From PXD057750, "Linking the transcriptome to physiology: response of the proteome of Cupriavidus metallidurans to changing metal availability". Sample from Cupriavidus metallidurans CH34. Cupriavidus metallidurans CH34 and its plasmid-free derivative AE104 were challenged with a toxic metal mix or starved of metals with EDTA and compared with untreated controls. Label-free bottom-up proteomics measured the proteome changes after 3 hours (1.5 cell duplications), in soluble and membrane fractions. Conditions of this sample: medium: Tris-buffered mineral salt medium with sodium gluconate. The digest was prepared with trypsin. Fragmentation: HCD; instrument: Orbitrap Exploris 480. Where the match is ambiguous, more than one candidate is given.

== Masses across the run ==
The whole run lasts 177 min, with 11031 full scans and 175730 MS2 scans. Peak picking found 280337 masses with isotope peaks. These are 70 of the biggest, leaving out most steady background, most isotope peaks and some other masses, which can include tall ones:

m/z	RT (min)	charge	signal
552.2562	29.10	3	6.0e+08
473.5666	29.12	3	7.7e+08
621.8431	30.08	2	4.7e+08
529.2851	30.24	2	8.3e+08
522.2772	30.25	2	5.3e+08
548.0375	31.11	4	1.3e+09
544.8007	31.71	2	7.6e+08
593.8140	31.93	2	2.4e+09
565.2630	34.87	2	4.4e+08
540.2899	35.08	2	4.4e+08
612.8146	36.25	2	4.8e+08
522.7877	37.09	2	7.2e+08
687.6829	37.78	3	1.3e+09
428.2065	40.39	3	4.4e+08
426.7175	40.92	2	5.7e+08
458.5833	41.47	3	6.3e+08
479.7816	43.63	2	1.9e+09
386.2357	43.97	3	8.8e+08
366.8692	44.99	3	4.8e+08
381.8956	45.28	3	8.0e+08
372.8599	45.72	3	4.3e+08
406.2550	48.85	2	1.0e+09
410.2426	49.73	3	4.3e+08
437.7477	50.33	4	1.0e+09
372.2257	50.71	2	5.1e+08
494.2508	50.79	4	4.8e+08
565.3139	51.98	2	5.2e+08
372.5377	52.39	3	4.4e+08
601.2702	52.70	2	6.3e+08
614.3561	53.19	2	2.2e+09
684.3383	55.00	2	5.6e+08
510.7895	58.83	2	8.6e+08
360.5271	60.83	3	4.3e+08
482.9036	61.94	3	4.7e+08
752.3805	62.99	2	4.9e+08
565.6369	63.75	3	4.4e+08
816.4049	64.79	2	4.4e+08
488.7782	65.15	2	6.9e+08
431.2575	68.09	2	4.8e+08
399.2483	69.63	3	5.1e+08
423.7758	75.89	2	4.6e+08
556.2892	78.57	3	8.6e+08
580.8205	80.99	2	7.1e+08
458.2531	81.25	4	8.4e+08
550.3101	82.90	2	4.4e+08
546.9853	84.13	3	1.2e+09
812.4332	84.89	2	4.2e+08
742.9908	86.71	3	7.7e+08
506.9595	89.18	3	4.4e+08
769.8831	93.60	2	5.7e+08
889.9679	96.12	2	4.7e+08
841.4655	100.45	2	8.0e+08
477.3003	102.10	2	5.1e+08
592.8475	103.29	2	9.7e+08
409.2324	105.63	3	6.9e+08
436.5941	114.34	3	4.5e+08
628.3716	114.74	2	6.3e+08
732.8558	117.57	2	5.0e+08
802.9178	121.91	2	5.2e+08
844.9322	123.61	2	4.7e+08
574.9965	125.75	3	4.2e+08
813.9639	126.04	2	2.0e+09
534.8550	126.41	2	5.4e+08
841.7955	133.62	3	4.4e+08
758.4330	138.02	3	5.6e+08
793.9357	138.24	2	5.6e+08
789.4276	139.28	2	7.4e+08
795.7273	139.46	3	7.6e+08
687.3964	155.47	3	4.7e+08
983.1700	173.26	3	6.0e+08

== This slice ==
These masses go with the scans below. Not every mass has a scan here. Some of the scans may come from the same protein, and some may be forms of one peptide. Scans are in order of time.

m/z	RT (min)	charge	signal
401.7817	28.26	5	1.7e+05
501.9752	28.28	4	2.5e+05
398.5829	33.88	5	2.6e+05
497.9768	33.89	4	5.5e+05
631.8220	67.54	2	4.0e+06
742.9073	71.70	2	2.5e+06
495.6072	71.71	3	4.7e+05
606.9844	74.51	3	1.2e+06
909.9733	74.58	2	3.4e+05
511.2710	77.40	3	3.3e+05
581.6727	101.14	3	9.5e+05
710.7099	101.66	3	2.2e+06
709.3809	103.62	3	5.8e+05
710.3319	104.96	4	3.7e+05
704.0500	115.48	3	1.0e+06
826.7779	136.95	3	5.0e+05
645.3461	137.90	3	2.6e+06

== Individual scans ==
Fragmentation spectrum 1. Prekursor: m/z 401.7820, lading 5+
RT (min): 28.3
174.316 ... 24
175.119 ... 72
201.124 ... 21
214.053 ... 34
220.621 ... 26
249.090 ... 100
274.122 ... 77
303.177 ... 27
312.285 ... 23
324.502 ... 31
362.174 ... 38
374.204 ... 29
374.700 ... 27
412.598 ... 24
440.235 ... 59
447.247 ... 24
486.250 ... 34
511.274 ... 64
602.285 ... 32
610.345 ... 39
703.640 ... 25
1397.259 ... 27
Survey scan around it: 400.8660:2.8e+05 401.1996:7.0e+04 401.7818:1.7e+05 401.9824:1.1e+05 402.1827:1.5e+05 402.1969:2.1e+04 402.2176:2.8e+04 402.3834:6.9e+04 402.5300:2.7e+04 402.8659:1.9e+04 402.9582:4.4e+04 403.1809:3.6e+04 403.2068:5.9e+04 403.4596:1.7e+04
Labelled peaks:
175.119  y1
220.621  y3(2+)
249.090  b2
303.177  y2
324.502  y8(3+)
362.174  b3
374.204  y6(2+)
440.235  y3
486.250  y8(2+)
511.274  y4
610.345  y5
Interpretation: TM[Oxidation]LYDYC[Carbamidomethyl]ASHHVAHQR
P(correct): 99%

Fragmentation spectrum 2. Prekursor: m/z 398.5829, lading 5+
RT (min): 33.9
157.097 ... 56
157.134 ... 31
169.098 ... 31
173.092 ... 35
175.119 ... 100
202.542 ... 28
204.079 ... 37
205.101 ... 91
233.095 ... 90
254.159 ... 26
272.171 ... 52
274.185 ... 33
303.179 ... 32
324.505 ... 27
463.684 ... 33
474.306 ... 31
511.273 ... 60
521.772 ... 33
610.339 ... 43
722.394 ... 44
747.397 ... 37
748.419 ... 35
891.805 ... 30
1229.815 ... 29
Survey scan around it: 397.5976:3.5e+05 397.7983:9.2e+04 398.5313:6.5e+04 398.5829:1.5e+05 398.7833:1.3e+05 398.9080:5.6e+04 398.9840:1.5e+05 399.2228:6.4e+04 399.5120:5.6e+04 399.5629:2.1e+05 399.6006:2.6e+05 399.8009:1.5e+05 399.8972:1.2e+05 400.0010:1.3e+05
Relative to scan 1, this peptide measures about 16.00 Da lighter. Shared peaks include scan 1's y1, y2, y4, y5 and y8(3+). Shifted by that mass: scan 1's b2 to 233.095.
Labelled peaks:
175.119  y1
205.101  a2
233.095  b2
303.179  y2
324.505  y8(3+)
511.273  y4
521.772  y9(2+)
610.339  y5
747.397  y6
Interpretation: TMLYDYC[Carbamidomethyl]ASHHVAHQR
P(correct): 99%

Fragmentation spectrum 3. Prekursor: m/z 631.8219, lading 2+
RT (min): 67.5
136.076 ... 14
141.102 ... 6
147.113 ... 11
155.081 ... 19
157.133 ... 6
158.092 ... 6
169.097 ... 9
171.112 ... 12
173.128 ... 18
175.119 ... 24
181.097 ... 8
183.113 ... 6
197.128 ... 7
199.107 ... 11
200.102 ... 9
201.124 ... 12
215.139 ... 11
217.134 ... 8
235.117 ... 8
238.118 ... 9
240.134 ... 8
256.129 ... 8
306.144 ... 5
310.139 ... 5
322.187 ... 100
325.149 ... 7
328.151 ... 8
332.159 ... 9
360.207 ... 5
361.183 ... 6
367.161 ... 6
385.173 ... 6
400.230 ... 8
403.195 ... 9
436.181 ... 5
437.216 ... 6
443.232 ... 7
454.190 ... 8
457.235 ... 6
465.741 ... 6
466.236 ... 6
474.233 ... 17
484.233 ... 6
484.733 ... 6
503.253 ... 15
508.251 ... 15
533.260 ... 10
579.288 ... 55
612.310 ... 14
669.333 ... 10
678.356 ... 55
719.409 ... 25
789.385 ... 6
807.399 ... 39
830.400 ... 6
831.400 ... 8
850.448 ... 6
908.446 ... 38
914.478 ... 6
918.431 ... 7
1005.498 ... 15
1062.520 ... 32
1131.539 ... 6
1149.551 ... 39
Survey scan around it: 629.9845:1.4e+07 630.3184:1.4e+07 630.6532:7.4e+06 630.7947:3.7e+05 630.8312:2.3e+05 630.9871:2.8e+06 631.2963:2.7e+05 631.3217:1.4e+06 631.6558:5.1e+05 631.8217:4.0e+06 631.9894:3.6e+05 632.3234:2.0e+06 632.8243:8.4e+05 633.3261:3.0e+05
Labelled peaks:
155.081  internal-GP
158.092  y1-NH3
171.112  internal-VA
173.128  a2
175.119  y1
181.097  internal-PT-H2O
183.113  b2-H2O
199.107  internal-PT
201.124  b2
238.118  internal-GPT-H2O
240.134  b3-H2O
256.129  internal-GPT
310.139  internal-PTE-H2O
322.187  y2
328.151  internal-PTE
385.173  internal-GPTE
437.216  y3
503.253  y9(2+)
508.251  y4
579.288  y5
678.356  y6
789.385  y7-H2O
807.399  y7
908.446  y8
1005.498  y9
1062.520  y10
1131.539  y11-H2O
1149.551  y11
Interpretation: ISGPTEVAADFR
P(correct): 99%

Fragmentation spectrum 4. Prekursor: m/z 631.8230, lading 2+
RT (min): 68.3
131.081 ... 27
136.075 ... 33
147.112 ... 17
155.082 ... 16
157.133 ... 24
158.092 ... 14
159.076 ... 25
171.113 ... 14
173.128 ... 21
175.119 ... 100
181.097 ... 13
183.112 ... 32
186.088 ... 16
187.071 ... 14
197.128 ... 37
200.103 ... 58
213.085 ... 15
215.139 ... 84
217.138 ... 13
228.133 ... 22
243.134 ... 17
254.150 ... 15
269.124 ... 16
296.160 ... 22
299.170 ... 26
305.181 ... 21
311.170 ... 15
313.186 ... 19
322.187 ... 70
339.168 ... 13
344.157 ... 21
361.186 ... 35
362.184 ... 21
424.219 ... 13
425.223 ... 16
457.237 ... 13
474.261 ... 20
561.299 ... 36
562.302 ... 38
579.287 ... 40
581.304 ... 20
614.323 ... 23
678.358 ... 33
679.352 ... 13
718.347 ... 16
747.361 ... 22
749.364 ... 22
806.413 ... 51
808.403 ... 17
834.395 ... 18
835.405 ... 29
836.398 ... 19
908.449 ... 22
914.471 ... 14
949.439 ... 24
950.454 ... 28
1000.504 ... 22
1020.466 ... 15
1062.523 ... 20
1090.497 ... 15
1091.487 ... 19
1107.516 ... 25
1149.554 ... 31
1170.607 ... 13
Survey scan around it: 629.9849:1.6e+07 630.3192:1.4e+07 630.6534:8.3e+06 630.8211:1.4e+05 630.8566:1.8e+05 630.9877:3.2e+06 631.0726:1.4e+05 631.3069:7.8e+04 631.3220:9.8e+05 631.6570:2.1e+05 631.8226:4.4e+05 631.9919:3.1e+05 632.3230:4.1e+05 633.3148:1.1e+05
Same precursor as scan 3. Recurring here: scan 3's y1, y2, y5, y6, y8, y10 and y11.
Labelled peaks:
158.092  y1-NH3
173.128  a2
175.119  y1
183.112  b2-H2O
322.187  y2
579.287  y5
678.358  y6
908.449  y8
1062.523  y10
1149.554  y11
Interpretation: ISGPTEVAADFR
P(correct): 99%

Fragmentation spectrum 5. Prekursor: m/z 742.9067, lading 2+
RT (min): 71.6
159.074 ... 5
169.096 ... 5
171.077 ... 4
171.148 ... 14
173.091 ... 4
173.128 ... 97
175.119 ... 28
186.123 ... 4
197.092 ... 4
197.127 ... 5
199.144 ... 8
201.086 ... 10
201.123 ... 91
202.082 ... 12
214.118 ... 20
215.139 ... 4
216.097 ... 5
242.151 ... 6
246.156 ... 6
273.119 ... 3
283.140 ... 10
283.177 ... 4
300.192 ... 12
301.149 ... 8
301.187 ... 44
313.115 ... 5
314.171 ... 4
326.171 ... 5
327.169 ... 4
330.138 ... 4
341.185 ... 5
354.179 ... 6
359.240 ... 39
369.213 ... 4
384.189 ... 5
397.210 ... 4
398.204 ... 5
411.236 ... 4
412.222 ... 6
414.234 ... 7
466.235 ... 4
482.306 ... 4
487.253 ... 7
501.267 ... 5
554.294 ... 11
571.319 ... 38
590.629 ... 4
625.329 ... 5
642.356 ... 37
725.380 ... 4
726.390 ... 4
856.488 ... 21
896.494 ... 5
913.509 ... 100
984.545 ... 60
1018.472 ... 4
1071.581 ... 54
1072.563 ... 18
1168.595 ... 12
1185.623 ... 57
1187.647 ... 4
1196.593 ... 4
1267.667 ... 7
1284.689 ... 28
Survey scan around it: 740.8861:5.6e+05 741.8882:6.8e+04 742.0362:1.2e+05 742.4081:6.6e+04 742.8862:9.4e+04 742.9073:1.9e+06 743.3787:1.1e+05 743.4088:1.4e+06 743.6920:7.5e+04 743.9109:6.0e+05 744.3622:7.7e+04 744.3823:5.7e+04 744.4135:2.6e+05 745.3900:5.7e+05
Labelled peaks:
159.074  internal-SA
169.096  internal-AP
171.148  internal-VV-CO
173.091  internal-TA
173.128  a2
175.119  y1
186.123  internal-VN-CO
197.127  internal-LT-H2O
199.144  internal-VV
201.123  b2
202.082  internal-NS
214.118  internal-VN
215.139  internal-LT
216.097  internal-SAG
242.151  internal-AGL
246.156  y2
273.119  internal-NSA
283.140  internal-VNS-H2O
300.192  b3
301.149  internal-VNS
326.171  internal-PDL
330.138  internal-NSAG
359.240  y3
397.210  b4-NH3
414.234  b4
501.267  b5
554.294  b6-H2O
571.319  y5
625.329  y6-NH3
642.356  y6
725.380  b8-NH3
856.488  y8
913.509  y9
984.545  y10
1071.581  y11
1168.595  y12-NH3
1185.623  y12
1267.667  y13-NH3
1284.689  y13
Interpretation: TVVNSAGLTAPDLAR
P(correct): 99%

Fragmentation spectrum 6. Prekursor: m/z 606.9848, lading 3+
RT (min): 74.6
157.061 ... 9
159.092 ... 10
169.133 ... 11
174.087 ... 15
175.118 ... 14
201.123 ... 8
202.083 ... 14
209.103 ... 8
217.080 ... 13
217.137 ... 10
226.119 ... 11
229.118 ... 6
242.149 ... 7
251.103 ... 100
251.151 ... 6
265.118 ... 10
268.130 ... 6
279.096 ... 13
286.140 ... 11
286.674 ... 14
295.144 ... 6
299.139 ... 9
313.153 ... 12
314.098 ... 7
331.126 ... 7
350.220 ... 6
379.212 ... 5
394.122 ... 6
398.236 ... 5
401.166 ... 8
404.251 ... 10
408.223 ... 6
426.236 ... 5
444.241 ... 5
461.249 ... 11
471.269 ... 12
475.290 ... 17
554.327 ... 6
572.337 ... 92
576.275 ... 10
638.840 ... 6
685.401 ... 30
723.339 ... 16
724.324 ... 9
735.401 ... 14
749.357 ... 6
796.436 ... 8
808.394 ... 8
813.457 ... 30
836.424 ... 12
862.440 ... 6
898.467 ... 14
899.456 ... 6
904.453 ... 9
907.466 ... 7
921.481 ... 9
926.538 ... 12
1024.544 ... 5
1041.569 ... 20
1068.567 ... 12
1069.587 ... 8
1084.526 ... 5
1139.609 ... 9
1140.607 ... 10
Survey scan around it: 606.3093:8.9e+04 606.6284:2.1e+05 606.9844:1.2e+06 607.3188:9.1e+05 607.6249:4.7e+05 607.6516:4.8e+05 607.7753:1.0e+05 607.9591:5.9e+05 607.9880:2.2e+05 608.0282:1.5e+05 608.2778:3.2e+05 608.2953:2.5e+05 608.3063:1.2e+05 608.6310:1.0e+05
Labelled peaks:
174.087  a2
202.083  b2
226.119  internal-PAG
242.149  internal-AGI
286.674  y6(2+)
313.153  internal-PAGS
314.098  b3-NH3
331.126  b3
350.220  internal-VIH
379.212  internal-IHAG
404.251  y4
426.236  internal-PAGSL
461.249  b9(2+)
475.290  y5
554.327  y6-H2O
572.337  y6
638.840  y12(2+)
735.401  y7
808.394  b8
898.467  y8
904.453  b9-NH3
921.481  b9
1068.567  y10
1084.526  b10
1139.609  y11
1140.607  y11+i
Interpretation: NSEVIHAGIYYPAGSLK
P(correct): 99%

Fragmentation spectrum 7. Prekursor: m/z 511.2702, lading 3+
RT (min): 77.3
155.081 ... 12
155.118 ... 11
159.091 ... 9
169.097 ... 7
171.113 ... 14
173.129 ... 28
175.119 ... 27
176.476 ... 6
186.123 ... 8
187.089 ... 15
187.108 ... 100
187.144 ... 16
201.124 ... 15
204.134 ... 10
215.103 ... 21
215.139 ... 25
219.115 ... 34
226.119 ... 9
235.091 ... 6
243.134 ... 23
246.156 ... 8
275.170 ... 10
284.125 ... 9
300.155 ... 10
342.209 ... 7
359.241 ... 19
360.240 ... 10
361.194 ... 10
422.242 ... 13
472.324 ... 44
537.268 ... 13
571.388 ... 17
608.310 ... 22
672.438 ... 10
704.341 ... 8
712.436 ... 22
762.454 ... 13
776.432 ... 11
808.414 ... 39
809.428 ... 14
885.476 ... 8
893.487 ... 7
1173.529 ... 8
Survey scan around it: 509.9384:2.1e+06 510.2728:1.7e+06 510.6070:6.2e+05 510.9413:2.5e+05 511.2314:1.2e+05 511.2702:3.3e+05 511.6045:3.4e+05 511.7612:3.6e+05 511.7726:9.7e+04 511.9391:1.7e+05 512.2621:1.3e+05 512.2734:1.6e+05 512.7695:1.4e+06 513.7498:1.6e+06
Labelled peaks:
175.119  y1
215.139  a2
243.134  b2
246.156  y2
359.241  y3
472.324  y4
571.388  y5
672.438  y6
Interpretation: LEVGSDDGSTVLLAR
P(correct): 99%

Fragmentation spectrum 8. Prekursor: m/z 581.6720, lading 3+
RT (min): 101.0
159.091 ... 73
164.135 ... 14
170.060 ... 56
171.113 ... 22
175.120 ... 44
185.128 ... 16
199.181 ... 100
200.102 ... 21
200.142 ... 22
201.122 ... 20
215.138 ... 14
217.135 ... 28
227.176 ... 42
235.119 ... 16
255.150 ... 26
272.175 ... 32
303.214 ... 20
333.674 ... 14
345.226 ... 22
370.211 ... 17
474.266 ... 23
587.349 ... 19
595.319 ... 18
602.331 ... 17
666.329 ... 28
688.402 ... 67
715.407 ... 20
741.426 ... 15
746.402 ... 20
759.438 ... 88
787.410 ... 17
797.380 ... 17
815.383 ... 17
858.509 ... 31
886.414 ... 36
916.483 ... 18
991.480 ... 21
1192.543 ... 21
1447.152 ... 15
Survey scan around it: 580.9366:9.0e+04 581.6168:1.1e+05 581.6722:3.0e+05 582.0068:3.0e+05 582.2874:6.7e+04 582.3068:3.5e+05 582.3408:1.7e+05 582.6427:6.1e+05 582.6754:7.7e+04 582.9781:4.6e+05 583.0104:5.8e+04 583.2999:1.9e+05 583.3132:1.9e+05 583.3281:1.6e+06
Labelled peaks:
171.113  internal-VA
175.120  y1
199.181  a2
200.102  internal-AQ
215.138  internal-TL
227.176  b2
345.226  y3
370.211  internal-AQVA
474.266  y4
587.349  y5
688.402  y6
741.426  y7-H2O
759.438  y7
858.509  y8
Interpretation: LIVATSTAQVATLEGIR
P(correct): 99%

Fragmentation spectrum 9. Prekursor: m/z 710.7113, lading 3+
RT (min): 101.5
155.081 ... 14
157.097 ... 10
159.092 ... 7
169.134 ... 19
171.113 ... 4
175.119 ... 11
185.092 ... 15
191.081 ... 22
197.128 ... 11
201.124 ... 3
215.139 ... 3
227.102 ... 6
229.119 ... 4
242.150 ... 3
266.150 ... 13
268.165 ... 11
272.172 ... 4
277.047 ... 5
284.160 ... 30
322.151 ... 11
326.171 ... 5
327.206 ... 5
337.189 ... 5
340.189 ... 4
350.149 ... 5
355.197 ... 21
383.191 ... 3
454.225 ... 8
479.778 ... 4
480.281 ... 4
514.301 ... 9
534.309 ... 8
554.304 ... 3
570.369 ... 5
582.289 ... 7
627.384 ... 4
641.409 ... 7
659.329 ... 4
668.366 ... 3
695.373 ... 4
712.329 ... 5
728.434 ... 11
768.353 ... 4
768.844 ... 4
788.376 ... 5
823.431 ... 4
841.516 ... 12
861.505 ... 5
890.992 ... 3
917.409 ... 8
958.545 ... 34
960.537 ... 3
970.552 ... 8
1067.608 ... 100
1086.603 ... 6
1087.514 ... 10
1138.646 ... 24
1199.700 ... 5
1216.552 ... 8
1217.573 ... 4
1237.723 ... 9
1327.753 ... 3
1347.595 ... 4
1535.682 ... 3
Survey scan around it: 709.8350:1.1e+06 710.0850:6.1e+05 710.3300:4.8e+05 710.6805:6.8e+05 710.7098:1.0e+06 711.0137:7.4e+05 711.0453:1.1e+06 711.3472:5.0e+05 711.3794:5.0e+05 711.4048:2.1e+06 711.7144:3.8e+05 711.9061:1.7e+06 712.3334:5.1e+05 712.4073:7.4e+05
Labelled peaks:
159.092  imm. W
322.151  a2
350.149  b2
479.778  y9(2+)
480.281  y9(2+)+i
570.369  y5
641.409  y6
861.505  y8
890.992  y18(2+)
958.545  y9
1086.603  y10
1199.700  y11
1327.753  y13
Interpretation: YWPGLADGALQPGYAGIRPK
P(correct): 90%
Looks chimeric with: SPVAPEITLPIER, charge 2, m/z 711.40; its peaks: y1 175.119, b2 185.092, b3 284.160, b4 355.197, y4 514.301, y5 627.384, y6 728.434, y7 841.516, y8 970.552, y9 1067.608, y10 1138.646, y11 1237.723

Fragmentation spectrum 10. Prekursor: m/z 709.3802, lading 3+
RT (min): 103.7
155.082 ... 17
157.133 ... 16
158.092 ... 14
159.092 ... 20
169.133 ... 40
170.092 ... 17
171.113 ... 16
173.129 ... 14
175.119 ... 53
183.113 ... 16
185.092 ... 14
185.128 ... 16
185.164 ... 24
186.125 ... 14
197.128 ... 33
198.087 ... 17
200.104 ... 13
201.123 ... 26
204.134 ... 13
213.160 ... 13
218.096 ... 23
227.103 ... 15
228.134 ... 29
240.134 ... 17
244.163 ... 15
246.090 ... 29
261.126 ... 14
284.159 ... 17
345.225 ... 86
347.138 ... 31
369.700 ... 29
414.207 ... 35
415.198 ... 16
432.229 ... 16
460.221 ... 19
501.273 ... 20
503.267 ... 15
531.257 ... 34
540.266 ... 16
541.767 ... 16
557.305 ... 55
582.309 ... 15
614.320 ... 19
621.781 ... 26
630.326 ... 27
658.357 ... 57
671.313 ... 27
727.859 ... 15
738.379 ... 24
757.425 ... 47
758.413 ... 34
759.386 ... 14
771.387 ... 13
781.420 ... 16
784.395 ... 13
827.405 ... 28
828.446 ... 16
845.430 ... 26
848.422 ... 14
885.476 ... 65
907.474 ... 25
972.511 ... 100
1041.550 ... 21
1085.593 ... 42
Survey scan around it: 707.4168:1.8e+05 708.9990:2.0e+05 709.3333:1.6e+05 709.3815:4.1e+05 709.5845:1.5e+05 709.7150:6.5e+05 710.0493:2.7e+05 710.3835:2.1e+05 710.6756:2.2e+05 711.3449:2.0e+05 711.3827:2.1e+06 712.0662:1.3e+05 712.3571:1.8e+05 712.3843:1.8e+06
Labelled peaks:
157.133  internal-LA-CO
158.092  y1-NH3
169.133  internal-PV-CO
171.113  internal-AV
173.129  internal-LS-CO
175.119  y1
183.113  internal-LS-H2O
185.092  internal-SP
185.128  internal-LA
185.164  internal-VL-CO
197.128  internal-PV
200.104  b3
201.123  internal-LS
213.160  internal-VL
228.134  internal-VQ
261.126  internal-M[Oxidation]L
284.159  internal-SPV
345.225  y3
347.138  b4
432.229  a5
460.221  b5
503.267  a6
531.257  b6
557.305  y5
630.326  b7
658.357  y6
757.425  y7
781.420  b9-CH4SO
827.405  b9-H2O
828.446  y8
845.430  b9
885.476  y9
972.511  y10
1041.550  b11
1085.593  y11
Interpretation: AGAM[Oxidation]LAVQSPVLSGAVTPDGIR
P(correct): 99%

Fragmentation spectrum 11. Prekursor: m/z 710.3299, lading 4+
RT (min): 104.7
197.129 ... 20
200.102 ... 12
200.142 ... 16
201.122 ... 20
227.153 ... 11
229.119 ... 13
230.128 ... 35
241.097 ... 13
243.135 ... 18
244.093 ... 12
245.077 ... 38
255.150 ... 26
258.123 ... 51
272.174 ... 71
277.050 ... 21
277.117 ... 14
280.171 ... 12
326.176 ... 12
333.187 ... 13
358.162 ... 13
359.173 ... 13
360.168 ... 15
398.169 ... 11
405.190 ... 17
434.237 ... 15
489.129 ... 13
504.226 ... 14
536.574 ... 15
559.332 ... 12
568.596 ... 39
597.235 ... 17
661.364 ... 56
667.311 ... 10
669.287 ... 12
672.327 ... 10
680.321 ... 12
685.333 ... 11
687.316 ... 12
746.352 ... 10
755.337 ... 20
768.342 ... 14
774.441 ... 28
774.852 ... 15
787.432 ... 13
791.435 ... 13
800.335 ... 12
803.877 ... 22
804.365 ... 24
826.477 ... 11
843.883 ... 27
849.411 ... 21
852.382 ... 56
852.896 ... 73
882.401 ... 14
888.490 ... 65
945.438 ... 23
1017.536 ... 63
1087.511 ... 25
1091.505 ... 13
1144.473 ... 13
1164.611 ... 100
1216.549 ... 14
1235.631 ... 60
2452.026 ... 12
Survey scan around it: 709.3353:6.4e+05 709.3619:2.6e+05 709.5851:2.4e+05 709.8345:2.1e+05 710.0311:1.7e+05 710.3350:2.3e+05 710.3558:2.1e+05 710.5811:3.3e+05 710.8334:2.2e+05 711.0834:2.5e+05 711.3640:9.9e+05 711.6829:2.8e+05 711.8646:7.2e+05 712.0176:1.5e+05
Labelled peaks:
272.174  a2
280.171  y4(2+)
358.162  internal-IDE
398.169  internal-SFY
559.332  y4
568.596  y14(3+)
755.337  y12(2+)
768.342  b6-H2O
803.877  y13(2+)
843.883  y14-NH3(2+)
852.382  y14(2+)
945.438  y16(2+)
1091.505  y18(2+)
Interpretation: WIDEIEYSVPPHDADSFYDEVRR
P(correct): 90%

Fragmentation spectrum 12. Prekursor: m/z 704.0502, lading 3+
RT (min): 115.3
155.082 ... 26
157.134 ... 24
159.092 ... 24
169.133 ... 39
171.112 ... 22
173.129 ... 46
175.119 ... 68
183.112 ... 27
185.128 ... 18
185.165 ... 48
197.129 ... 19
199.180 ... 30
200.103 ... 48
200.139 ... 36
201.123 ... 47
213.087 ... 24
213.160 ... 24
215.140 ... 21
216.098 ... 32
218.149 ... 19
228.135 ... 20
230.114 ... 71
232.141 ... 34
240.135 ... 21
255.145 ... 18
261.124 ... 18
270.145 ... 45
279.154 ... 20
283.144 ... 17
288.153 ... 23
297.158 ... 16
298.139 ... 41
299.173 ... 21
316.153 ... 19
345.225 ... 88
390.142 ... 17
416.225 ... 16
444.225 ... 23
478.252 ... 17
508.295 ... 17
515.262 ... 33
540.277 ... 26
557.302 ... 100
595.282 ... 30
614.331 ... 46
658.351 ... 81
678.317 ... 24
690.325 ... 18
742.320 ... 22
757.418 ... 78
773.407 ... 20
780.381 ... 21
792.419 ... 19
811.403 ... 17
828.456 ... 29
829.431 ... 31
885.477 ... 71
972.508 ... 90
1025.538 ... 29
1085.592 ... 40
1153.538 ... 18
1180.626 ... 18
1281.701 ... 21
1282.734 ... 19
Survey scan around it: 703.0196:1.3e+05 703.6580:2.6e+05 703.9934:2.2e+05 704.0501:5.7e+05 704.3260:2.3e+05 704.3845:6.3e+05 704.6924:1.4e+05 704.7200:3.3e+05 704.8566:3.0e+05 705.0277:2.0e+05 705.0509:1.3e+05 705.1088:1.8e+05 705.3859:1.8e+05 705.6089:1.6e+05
Compared with scan 10, this peptide measures about 15.99 Da lighter. The peaks in common include scan 10's y3, y5, y6, y7, y8, y9, y10 and y11. Moved by the same mass: scan 10's b5 to 444.225, b6 to 515.262, b7 to 614.331, b9 to 829.431, b11 to 1025.538.
Labelled peaks:
157.134  internal-LA-CO
169.133  internal-PV-CO
171.112  internal-AV
173.129  internal-LS-CO
175.119  y1
183.112  internal-LS-H2O
185.128  internal-LA
185.165  internal-VL-CO
197.129  internal-PV
200.103  b3
200.139  internal-VQ-CO
201.123  internal-LS
213.087  internal-PD
213.160  internal-VL
216.098  internal-QS
228.135  internal-VQ
279.154  y5(2+)
299.173  internal-AVQ
345.225  y3
444.225  b5
515.262  b6
540.277  y5-NH3
557.302  y5
614.331  b7
658.351  y6
757.418  y7
811.403  b9-H2O
828.456  y8
829.431  b9
885.477  y9
972.508  y10
1025.538  b11
1085.592  y11
1281.701  y13
Interpretation: AGAMLAVQSPVLSGAVTPDGIR
P(correct): 99%

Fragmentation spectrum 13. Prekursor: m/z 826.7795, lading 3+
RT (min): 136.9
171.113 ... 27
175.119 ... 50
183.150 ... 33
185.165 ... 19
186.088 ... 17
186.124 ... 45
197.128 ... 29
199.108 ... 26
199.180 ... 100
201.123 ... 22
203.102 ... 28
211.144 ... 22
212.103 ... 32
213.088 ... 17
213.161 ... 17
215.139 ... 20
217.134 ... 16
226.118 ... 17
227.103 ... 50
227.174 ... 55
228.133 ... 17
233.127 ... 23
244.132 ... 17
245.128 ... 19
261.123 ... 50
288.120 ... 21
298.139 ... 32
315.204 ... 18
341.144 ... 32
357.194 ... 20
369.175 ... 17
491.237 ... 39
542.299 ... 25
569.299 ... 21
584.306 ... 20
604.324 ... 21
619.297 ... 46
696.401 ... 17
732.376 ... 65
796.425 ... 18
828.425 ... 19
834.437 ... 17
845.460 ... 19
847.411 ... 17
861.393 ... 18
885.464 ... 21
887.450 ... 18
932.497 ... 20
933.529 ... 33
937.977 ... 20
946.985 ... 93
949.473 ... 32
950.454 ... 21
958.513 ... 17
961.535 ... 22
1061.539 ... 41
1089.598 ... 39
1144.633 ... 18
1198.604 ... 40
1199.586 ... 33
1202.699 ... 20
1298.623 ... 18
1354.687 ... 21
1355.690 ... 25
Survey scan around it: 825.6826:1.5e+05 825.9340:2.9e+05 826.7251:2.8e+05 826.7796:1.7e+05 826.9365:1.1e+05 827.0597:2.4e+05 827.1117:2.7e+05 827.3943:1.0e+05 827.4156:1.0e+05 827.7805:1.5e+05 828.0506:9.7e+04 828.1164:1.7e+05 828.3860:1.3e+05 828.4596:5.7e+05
Labelled peaks:
175.119  y1
199.180  a2
227.174  b2
228.133  internal-GLG
298.139  internal-PEA
369.175  internal-PEAA
619.297  y6
847.411  y8
937.977  y19-H2O(2+)
946.985  y19(2+)
1061.539  y10
1198.604  y11
1354.687  y13
1355.690  y13+i
Interpretation: LIYPVPEAAGLGVHLTLDMGGQAR
P(correct): 90%
Looks chimeric with: VWAFLGDGETDEPESLGAIGMAGR, charge 3, m/z 826.73; its peaks: b3 357.194, y5 491.237, y6 604.324, y8 732.376, y9 845.460, y10 932.497

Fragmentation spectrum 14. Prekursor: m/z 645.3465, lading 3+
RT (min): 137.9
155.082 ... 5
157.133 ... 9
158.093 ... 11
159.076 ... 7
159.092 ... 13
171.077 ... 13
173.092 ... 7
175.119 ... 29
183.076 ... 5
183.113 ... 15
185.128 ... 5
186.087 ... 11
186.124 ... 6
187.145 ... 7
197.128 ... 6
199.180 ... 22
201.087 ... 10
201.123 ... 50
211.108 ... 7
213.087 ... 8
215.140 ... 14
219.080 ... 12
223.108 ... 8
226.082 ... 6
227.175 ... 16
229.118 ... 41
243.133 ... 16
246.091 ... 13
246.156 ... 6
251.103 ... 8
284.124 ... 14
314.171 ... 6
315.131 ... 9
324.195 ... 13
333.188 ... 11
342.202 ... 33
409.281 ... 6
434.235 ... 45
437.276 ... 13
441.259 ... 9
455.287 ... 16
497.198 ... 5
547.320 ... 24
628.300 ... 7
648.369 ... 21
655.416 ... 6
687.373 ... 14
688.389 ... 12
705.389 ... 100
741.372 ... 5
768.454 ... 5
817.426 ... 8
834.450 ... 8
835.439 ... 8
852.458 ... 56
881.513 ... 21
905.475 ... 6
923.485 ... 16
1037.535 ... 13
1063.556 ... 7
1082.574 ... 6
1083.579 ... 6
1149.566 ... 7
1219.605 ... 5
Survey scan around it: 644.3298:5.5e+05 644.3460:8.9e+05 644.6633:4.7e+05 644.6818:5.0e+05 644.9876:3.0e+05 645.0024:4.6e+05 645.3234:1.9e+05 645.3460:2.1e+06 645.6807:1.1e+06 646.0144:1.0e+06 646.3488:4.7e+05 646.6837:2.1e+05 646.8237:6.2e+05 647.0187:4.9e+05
Labelled peaks:
158.093  y1-NH3
159.076  internal-GT
173.092  internal-EA-CO
175.119  y1
183.076  internal-EA-H2O
186.087  internal-NA
187.145  internal-TI-CO
197.128  internal-TI-H2O
199.180  internal-II-CO
201.087  internal-EA
201.123  a2
211.108  b2-H2O
215.140  internal-TI
227.175  internal-II
229.118  b2
243.133  internal-LE
246.156  y2
314.171  internal-LEA
315.131  internal-AEN
324.195  b3-H2O
333.188  y3
342.202  b3
434.235  y4
437.276  b4-H2O
455.287  b4
547.320  y5
648.369  y6
687.373  y7-H2O
705.389  y7
768.454  b7
834.450  y8-H2O
835.439  y8-NH3
852.458  y8
905.475  y9-H2O
923.485  y9
1037.535  y10
1082.574  b10
1083.579  b10+i
1149.566  y11-NH3
1219.605  y12-H2O
Interpretation: EVIILEAENAFGTITSAR
P(correct): 99%

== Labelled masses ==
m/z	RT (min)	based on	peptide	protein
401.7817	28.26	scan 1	TM[Oxidation]LYDYC[Carbamidomethyl]ASHHVAHQR	NAD binding site:FAD dependent oxidoreductase (Q1LPA0)
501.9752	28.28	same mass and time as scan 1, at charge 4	TM[Oxidation]LYDYC[Carbamidomethyl]ASHHVAHQR	NAD binding site:FAD dependent oxidoreductase (Q1LPA0)
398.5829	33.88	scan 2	TMLYDYC[Carbamidomethyl]ASHHVAHQR	NAD binding site:FAD dependent oxidoreductase (Q1LPA0)
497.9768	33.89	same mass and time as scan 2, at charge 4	TMLYDYC[Carbamidomethyl]ASHHVAHQR	NAD binding site:FAD dependent oxidoreductase (Q1LPA0)
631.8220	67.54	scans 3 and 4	ISGPTEVAADFR	NAD binding site:FAD dependent oxidoreductase (Q1LPA0)
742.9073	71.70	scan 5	TVVNSAGLTAPDLAR	NAD binding site:FAD dependent oxidoreductase (Q1LPA0)
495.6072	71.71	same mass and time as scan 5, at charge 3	TVVNSAGLTAPDLAR	NAD binding site:FAD dependent oxidoreductase (Q1LPA0)
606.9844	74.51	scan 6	NSEVIHAGIYYPAGSLK	NAD binding site:FAD dependent oxidoreductase (Q1LPA0)
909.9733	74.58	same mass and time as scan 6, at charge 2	NSEVIHAGIYYPAGSLK	NAD binding site:FAD dependent oxidoreductase (Q1LPA0)
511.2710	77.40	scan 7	LEVGSDDGSTVLLAR	NAD binding site:FAD dependent oxidoreductase (Q1LPA0)
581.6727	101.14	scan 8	LIVATSTAQVATLEGIR	NAD binding site:FAD dependent oxidoreductase (Q1LPA0)
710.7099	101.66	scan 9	YWPGLADGALQPGYAGIRPK	NAD binding site:FAD dependent oxidoreductase (Q1LPA0)
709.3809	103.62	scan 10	AGAM[Oxidation]LAVQSPVLSGAVTPDGIR	NAD binding site:FAD dependent oxidoreductase (Q1LPA0)
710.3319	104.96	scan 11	WIDEIEYSVPPHDADSFYDEVRR	NAD binding site:FAD dependent oxidoreductase (Q1LPA0)
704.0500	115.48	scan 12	AGAMLAVQSPVLSGAVTPDGIR	NAD binding site:FAD dependent oxidoreductase (Q1LPA0)
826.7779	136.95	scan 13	LIYPVPEAAGLGVHLTLDMGGQAR	NAD binding site:FAD dependent oxidoreductase (Q1LPA0)
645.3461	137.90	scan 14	EVIILEAENAFGTITSAR	NAD binding site:FAD dependent oxidoreductase (Q1LPA0)

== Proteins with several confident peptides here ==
- Scans 1, 2, 3, 4, 5, 6, 7, 8, 9, 10, 11, 12, 13 and 14: 11 peptides of NAD binding site:FAD dependent oxidoreductase (Rmet_1140, Q1LPA0). These scans cover residues 28-62, 71-86, 90-106, 162-213, 245-268 and 275-329 of its 368 residues.